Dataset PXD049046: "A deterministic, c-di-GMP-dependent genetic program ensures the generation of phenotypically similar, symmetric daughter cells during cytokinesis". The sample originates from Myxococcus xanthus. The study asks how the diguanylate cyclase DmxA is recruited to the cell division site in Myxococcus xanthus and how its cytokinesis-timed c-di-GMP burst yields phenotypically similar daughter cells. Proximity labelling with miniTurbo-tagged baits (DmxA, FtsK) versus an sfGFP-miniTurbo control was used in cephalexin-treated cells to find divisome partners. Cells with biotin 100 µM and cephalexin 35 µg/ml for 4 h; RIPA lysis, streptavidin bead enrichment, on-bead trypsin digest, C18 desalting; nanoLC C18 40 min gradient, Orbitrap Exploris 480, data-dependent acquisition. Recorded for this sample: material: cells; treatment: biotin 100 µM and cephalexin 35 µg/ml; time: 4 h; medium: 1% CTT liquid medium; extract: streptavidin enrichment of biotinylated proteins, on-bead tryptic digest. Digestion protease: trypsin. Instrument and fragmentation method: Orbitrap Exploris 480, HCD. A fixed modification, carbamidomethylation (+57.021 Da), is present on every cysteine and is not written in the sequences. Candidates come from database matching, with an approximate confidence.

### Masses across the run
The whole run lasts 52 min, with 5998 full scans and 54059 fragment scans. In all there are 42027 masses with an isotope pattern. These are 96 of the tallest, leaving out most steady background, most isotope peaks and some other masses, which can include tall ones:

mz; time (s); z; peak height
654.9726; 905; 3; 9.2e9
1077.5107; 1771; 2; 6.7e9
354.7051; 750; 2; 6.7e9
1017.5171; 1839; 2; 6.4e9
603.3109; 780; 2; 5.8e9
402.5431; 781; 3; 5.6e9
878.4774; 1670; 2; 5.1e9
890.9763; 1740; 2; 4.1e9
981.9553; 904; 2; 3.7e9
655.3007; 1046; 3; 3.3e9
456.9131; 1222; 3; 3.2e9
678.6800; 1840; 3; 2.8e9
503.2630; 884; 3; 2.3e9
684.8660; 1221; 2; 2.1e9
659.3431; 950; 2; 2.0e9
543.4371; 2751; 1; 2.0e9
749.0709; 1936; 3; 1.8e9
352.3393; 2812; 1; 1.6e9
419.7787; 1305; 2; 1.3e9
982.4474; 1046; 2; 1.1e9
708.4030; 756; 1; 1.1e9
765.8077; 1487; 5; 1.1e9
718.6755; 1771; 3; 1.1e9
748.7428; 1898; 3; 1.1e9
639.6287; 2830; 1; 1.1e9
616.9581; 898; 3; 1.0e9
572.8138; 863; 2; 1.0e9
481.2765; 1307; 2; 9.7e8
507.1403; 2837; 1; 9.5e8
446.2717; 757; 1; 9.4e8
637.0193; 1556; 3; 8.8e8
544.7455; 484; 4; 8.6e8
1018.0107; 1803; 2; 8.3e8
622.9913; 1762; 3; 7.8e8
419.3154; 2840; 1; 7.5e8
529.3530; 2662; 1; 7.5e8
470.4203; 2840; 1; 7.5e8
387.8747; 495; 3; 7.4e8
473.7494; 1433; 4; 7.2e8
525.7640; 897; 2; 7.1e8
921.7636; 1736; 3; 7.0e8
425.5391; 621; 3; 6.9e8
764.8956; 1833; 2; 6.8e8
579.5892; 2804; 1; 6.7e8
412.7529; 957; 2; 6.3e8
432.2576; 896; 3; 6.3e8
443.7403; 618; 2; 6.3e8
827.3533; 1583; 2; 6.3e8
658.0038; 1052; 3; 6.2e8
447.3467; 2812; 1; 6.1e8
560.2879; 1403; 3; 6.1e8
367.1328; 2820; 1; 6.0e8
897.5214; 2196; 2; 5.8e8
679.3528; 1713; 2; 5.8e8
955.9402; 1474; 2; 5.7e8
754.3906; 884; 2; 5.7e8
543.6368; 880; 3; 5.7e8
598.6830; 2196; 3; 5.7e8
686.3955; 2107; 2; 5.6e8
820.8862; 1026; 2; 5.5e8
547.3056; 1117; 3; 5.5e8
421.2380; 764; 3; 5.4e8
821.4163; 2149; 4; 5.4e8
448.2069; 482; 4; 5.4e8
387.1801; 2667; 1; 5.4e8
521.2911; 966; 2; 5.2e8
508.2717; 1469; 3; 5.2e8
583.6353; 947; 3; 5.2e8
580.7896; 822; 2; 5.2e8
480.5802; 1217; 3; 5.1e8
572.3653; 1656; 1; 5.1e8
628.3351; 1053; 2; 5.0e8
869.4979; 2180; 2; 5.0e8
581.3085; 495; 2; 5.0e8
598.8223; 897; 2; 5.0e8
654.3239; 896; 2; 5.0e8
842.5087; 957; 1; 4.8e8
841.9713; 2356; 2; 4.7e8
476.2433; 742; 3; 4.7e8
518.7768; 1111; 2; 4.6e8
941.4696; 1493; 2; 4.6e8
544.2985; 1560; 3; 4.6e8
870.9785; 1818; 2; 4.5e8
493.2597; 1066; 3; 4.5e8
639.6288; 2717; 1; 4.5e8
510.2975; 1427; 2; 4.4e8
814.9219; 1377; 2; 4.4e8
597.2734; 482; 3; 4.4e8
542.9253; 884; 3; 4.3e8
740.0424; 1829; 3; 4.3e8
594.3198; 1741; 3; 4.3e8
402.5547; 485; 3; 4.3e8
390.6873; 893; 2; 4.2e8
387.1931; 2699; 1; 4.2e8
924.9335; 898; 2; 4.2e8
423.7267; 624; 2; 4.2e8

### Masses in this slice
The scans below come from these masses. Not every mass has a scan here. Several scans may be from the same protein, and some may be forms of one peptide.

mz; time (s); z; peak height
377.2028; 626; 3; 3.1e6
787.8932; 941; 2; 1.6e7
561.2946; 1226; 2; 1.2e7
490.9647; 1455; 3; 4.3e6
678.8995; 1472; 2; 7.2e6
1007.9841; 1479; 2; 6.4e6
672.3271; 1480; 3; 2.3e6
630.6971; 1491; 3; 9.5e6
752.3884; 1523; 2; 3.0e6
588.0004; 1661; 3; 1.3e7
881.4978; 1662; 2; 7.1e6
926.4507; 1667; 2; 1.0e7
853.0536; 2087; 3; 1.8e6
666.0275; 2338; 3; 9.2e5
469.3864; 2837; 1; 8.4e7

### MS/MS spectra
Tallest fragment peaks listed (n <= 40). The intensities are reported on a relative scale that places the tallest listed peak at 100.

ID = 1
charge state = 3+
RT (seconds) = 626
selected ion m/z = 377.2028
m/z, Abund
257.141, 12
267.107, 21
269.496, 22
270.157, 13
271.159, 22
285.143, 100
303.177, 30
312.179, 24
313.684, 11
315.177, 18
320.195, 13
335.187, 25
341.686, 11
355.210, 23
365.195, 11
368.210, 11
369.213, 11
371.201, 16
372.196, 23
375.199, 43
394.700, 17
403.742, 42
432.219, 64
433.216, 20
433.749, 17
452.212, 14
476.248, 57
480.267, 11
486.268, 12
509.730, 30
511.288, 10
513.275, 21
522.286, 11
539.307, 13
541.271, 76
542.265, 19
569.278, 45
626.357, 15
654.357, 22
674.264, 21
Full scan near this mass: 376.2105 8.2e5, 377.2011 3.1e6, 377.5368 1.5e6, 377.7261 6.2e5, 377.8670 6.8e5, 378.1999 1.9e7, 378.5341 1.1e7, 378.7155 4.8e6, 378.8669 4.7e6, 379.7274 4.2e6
Suggested sequence: SARPELTEAR
ID confidence: 0.99
Source protein: Electron transfer flavoprotein subunit alpha (BHS09_29605, A0A4Y6ANW4)
Peaks accounted for: {"b5": 541.271, "y4": 476.248, "y3": 375.199, "b6": 654.357, "y9-17^2": 513.275, "b3": 315.177, "precursor-18^3": 371.201, "y8^2": 486.268}

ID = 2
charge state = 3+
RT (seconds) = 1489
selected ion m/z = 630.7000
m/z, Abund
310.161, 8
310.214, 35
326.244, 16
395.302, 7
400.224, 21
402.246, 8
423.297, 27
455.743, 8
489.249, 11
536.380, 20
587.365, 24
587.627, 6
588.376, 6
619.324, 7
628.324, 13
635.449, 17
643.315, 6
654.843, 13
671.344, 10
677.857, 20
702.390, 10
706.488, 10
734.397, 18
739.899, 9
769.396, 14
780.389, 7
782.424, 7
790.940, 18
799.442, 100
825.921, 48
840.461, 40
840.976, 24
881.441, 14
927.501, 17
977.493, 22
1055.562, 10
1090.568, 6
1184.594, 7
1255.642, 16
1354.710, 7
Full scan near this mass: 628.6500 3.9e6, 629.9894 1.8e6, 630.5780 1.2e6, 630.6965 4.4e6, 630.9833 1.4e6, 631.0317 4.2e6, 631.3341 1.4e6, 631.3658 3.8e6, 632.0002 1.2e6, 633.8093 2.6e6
Suggested sequence: PIVLIVAEQQPDGNLRK
ID confidence: 0.99
Source protein: Electron transfer flavoprotein subunit alpha (BHS09_29605, A0A4Y6ANW4)
Peaks accounted for: {"y7": 799.442, "b3": 310.214, "b4": 423.297, "y5": 587.365, "y7^2": 400.224, "b5": 536.380, "y12^2": 677.857, "y13^2": 734.397, "y14^2": 790.940, "b6": 635.449, "y8": 927.501, "y11": 1255.642, "int. IVL": 326.244, "y11^2": 628.324, "y6": 702.390, "b7": 706.488, "y9": 1055.562, "y8-17^2": 455.743, "y12": 1354.710, "y10": 1184.594, "y11-18^2": 619.324, "y7-17": 782.424, "a4": 395.302}

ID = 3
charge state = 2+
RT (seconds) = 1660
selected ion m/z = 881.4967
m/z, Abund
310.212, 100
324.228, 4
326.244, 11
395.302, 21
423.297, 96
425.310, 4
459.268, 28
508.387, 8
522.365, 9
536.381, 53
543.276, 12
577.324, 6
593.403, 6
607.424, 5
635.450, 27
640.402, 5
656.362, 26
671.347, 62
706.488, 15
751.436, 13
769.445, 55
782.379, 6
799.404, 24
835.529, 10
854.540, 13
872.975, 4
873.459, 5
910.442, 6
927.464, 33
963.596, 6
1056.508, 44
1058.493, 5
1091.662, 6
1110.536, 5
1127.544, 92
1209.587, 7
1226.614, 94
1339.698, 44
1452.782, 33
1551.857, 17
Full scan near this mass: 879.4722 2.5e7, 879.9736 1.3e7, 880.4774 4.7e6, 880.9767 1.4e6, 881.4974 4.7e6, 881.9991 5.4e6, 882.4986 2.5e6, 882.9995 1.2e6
Compared with scan 2, the neutral mass is about 128.10 Da lighter. Recurring here: that scan's b3, b4, b5, b6 and b7. Shifted by that mass: scan 2's y5 to 459.268 (y4 here), y7 to 671.347 (y6 here), y8 to 799.404 (y7 here), y9 to 927.464 (y8 here), y10 to 1056.508 (y9 here).
Suggested sequence: PIVLIVAEQQPDGNLR
ID confidence: 0.99
Source protein: Electron transfer flavoprotein subunit alpha (BHS09_29605, A0A4Y6ANW4)
Peaks accounted for: {"b3": 310.212, "b4": 423.297, "y11": 1226.614, "y10": 1127.544, "y6": 671.347, "b5": 536.381, "y9": 1056.508, "y12": 1339.698, "y13": 1452.782, "y8": 927.464, "y4": 459.268, "b6": 635.450, "y7": 799.404, "a4": 395.302, "y14": 1551.857, "b7": 706.488, "int. IVL": 326.244, "b8": 835.529, "a5": 508.387, "y11-17": 1209.587, "b9": 963.596, "y8-17": 910.442, "y7-17": 782.379, "int. VLIV": 425.310}

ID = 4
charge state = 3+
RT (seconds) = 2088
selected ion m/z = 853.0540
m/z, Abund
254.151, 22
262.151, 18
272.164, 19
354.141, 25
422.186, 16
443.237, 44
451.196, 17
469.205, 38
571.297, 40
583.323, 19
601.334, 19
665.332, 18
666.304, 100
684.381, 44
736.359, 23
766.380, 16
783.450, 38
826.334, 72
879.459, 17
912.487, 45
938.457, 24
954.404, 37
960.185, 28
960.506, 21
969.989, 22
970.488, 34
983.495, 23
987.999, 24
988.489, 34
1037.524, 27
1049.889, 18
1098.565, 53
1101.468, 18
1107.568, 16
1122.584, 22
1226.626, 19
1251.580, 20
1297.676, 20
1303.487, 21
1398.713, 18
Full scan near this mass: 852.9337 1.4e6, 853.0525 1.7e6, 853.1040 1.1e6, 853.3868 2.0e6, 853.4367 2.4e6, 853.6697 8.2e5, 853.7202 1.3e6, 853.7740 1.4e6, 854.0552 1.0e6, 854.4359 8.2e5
Suggested sequence: GGPEGAPVTIVEFSDFQCPFCSR
ID confidence: 0.99
Source protein: Lipoprotein (MXAN_4966, Q1D2K1)
Peaks accounted for: {"y5": 666.304, "y6": 826.334, "b6": 469.205, "y7": 954.404, "b11-18": 960.506, "b8": 665.332, "y2": 262.151, "y8": 1101.468, "b6-18": 451.196, "b10": 879.459, "b9": 766.380, "b12": 1107.568, "y3": 422.186}
Likely interfering peptide: GLTVTFPSEQVTAQWEVLQGGGPR (3+), giving b3 272.164, y5 443.237, y6 571.297, y7 684.381, y8 783.450, y9 912.487, y10 1098.565, y11 1226.626, y12 1297.676, y13 1398.713

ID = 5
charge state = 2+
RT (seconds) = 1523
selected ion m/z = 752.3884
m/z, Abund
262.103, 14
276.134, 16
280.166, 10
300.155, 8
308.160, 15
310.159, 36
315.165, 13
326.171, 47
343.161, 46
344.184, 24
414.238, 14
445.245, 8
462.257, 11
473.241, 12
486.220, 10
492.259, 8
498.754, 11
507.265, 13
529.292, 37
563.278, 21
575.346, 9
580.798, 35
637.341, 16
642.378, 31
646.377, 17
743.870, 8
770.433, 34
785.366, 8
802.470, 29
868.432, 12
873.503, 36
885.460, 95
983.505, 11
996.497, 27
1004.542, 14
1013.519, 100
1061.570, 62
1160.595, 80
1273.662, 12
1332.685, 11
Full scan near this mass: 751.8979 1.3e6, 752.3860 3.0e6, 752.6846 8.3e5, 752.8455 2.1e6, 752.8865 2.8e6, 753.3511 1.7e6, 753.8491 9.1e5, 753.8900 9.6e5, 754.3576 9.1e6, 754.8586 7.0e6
Suggested sequence: ETLFQDQLK(+226.08)R
ID confidence: 0.90
Source protein: Large ribosomal subunit protein uL29 (rpmC, Q1D767)
Peaks accounted for: {"y6": 1013.519, "y5": 885.460, "y7": 1160.595, "b3-18": 326.171, "y2": 529.292, "y7^2": 580.798, "y4": 770.433, "y3": 642.378, "y6-17": 996.497, "b3": 344.184, "y8^2": 637.341, "int. FQ": 276.134, "y6^2": 507.265, "b4-18": 473.241, "y8": 1273.662, "y5-17": 868.432, "y6-17^2": 498.754, "precursor-17^2": 743.870}

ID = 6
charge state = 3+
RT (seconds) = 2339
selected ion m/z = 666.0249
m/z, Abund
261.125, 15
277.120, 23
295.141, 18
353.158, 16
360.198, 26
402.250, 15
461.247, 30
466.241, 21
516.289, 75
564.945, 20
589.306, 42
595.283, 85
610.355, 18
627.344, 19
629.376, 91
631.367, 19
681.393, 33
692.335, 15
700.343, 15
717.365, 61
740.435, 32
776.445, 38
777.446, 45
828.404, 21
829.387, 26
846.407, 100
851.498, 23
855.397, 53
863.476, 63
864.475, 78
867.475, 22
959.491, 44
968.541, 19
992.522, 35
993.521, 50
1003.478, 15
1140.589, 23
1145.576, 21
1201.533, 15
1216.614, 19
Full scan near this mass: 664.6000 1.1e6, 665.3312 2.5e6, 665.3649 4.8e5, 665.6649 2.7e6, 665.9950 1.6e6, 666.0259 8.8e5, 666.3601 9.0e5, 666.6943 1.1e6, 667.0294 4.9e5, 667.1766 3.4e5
Suggested sequence: VAPNTALLAWLEQQTGQR
ID confidence: 0.90
Source protein: DNA helicase (BHS09_02640, A0AAE6FVC8)
Peaks accounted for: {"y7": 846.407, "y6": 717.365, "y8": 959.491, "y5": 589.306, "y4": 461.247, "y3": 360.198, "y7-17": 829.387, "b9": 851.498, "y9": 1145.576, "y7-18": 828.404, "y10": 1216.614, "int. PNTALL": 610.355, "y6-17": 700.343}
Likely interfering peptide: THNLEPYFESFINNLR (3+), giving b3 353.158, y3 402.250, b4 466.241, y4 516.289, b5 595.283, y5 629.376, b6 692.335, y6 776.445, b7 855.397, y7 863.476, y8 992.522

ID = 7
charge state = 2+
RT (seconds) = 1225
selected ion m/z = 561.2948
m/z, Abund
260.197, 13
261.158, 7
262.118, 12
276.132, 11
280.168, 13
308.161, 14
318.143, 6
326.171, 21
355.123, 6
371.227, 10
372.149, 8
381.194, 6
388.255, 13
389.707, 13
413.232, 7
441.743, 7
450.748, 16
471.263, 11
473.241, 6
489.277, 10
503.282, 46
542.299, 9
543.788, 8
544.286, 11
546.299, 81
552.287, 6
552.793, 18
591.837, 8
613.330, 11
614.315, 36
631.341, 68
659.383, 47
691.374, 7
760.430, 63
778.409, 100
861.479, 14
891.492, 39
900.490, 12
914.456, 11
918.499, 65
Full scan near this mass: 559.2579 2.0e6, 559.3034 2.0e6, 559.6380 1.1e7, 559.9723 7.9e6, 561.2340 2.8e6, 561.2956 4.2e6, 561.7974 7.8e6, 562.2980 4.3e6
Compared with scan 5, the neutral mass is about 382.19 Da lighter. Shifted by that mass: scan 5's y3 to 260.197 (y2 here), y4 to 388.255 (y3 here), y5 to 503.282 (y4 here), y6 to 631.341 (y5 here), y7 to 778.409 (y6 here).
Suggested sequence: ETLFQDQLK
ID confidence: 0.99
Source protein: Large ribosomal subunit protein uL29 (rpmC, Q1D767)
Peaks accounted for: {"y6": 778.409, "y5": 631.341, "y4": 503.282, "y7": 891.492, "y5-17": 614.315, "b3-18": 326.171, "y2": 260.197, "y6^2": 389.707, "y3": 388.255, "y5-18": 613.330, "int. FQ": 276.132, "y3-17": 371.227, "int. QDQ": 372.149, "int. LF": 261.158, "y6-17^2": 381.194, "precursor-18^2": 552.287, "b4-18": 473.241}

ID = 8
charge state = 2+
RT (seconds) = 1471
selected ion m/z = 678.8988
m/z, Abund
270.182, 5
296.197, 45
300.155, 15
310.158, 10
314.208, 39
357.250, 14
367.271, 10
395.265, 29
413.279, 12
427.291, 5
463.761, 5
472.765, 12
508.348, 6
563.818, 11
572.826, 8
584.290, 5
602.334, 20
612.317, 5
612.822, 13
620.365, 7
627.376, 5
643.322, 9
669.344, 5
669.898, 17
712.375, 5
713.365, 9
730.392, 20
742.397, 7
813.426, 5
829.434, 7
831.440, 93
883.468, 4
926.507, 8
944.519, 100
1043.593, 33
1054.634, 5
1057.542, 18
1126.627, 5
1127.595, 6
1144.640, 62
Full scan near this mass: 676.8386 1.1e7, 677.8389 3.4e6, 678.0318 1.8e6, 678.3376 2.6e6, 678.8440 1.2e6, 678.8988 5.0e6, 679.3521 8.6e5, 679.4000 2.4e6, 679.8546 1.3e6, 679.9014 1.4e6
Suggested sequence: VLTVLTQK(+226.08)TK
ID confidence: 0.85
Source protein: Large ribosomal subunit protein uL29 (rpmC, Q1D767)
Peaks accounted for: {"y6": 944.519, "y5": 831.440, "y8": 1144.640, "b3-18": 296.197, "b3": 314.208, "y7": 1043.593, "b4-18": 395.265, "y4": 730.392, "y3": 602.334, "precursor-18^2": 669.898, "b4": 413.279, "y6^2": 472.765, "y8-18^2": 563.818, "y4-17": 713.365, "y8^2": 572.826, "y6-18": 926.507, "y9-18^2": 620.365, "b5-18": 508.348, "y8-18": 1126.627, "int. LTVL": 427.291, "int. TQK(+226.08)": 584.290, "y4-18": 712.375, "y6-18^2": 463.761, "y5-18": 813.426}

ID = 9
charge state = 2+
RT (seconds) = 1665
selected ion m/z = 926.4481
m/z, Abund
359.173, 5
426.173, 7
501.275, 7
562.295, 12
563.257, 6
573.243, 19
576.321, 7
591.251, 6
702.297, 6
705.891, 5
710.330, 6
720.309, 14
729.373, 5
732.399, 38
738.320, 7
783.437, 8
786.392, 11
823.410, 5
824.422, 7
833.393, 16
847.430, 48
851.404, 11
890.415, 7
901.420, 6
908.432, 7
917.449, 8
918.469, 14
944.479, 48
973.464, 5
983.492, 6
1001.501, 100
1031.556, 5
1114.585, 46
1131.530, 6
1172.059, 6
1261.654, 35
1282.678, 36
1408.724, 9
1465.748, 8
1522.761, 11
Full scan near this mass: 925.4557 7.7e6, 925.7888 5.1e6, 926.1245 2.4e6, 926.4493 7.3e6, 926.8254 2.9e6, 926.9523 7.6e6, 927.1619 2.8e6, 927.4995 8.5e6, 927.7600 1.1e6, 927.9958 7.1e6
Suggested sequence: none found
Several fragments fit a peptide of similar m/z: GSGGAGGFFLGPNGLGTSAAR (2+), giving y6 562.295, b8 591.251, y8 732.399, b9 738.320, b10 851.404, b11 908.432

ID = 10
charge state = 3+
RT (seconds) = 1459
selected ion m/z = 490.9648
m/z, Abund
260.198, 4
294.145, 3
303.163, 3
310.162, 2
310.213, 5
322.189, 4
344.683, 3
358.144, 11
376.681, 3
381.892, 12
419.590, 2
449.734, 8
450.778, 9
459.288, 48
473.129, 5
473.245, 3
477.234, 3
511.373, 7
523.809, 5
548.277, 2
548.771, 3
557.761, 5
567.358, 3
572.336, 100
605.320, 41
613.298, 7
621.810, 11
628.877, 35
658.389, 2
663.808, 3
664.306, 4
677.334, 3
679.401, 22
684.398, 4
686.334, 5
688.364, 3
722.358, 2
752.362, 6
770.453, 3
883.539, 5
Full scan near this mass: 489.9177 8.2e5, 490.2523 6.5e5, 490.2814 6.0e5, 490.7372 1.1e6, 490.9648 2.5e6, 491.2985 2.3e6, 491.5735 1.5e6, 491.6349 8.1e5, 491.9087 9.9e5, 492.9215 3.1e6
Suggested sequence: LTLPEPPRPPVVR
ID confidence: 0.99
Source protein: Lipoprotein (MXAN_4966, Q1D2K1)
Peaks accounted for: {"y10^2": 572.336, "y8^2": 459.288, "y11^2": 628.877, "y12^2": 679.401, "y10^3": 381.892, "y8-17^2": 450.778, "y9^2": 523.809, "b3-18": 310.213, "y5": 567.358, "y11^3": 419.590}

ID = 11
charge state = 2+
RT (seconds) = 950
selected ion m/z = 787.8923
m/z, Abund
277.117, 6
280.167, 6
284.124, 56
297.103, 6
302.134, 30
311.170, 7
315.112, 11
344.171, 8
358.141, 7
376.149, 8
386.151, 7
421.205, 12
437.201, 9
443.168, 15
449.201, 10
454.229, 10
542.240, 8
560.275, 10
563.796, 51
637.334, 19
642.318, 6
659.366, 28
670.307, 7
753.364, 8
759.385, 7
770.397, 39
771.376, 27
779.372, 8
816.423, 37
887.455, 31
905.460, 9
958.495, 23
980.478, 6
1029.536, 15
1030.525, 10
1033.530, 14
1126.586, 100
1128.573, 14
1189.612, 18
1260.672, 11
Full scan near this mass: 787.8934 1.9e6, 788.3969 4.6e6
Suggested sequence: ATEFPAAAGGQGAAEVK
ID confidence: 0.90
Source protein: Electron transfer flavoprotein subunit alpha (BHS09_29605, A0A4Y6ANW4)
Peaks accounted for: {"y13": 1126.586, "b3-18": 284.124, "y13^2": 563.796, "y9": 816.423, "y10": 887.455, "b3": 302.134, "y11": 958.495, "y14^2": 637.334, "y12": 1029.536, "a4": 421.205, "b4": 449.201, "precursor-17^2": 779.372, "int. PAAA": 311.170, "b7-18": 670.307, "int. EF": 277.117}

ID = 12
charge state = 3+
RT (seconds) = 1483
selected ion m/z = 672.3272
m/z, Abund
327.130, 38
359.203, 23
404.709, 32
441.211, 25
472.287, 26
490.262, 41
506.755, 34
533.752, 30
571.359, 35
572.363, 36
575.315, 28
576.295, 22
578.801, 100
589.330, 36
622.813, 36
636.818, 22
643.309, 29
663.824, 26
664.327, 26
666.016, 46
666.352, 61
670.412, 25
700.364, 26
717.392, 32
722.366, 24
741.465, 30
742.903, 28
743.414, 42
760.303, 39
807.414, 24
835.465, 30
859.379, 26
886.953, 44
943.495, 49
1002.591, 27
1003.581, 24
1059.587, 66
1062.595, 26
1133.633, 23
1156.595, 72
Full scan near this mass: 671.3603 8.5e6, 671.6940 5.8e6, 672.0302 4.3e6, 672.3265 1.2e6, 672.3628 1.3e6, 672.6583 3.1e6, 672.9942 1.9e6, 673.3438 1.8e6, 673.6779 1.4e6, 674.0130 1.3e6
Suggested sequence: AVCDAGWVPNDLQVGQTGK
ID confidence: 0.90
Source protein: Electron transfer flavoprotein subunit alpha (BHS09_29605, A0A4Y6ANW4)
Peaks accounted for: {"y11^2": 578.801, "y11": 1156.595, "y5": 490.262, "b7": 760.303, "int. PND": 327.130, "y6": 589.330, "y7": 717.392, "b8": 859.379, "y7-17": 700.364, "y7^2": 359.203}
Likely interfering peptide: KLNEQGHFGPYAVVLSPR (3+), giving y4 472.287, y5 571.359, y7 741.465, b7 807.414

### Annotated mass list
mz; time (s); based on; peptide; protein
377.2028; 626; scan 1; SARPELTEAR; Electron transfer flavoprotein subunit alpha (A0A4Y6ANW4)
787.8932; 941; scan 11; ATEFPAAAGGQGAAEVK; Electron transfer flavoprotein subunit alpha (A0A4Y6ANW4)
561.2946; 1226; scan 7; ETLFQDQLK; rpmC
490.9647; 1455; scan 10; LTLPEPPRPPVVR; Lipoprotein (Q1D2K1)
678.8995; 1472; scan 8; VLTVLTQK(+226.08)TK; rpmC
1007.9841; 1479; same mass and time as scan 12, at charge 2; AVCDAGWVPNDLQVGQTGK; Electron transfer flavoprotein subunit alpha (A0A4Y6ANW4)
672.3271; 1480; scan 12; AVCDAGWVPNDLQVGQTGK; Electron transfer flavoprotein subunit alpha (A0A4Y6ANW4)
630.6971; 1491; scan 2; PIVLIVAEQQPDGNLRK; Electron transfer flavoprotein subunit alpha (A0A4Y6ANW4)
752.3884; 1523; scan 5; ETLFQDQLK(+226.08)R; rpmC
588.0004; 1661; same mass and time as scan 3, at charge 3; PIVLIVAEQQPDGNLR; Electron transfer flavoprotein subunit alpha (A0A4Y6ANW4)
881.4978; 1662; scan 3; PIVLIVAEQQPDGNLR; Electron transfer flavoprotein subunit alpha (A0A4Y6ANW4)
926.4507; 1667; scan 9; unassigned; -
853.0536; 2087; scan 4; GGPEGAPVTIVEFSDFQCPFCSR; Lipoprotein (Q1D2K1)
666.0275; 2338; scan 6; VAPNTALLAWLEQQTGQR; DNA helicase (A0AAE6FVC8)
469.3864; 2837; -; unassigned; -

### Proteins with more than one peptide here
- Scans 1, 2, 3, 11 and 12: 5 peptides of Electron transfer flavoprotein subunit alpha (BHS09_29605, A0A4Y6ANW4). These scans cover residues 2-18, 159-175, 196-205 and 237-255 of its 321 residues.
- Scans 4 and 10: 2 peptides of Lipoprotein (MXAN_4966, Q1D2K1). These scans cover residues 176-188 and 199-221 of its 361 residues.
- Scans 5, 7 and 8: 3 peptides of Large ribosomal subunit protein uL29 (rpmC, Q1D767). These scans cover residues 28-37 and 58-67 of its 68 residues.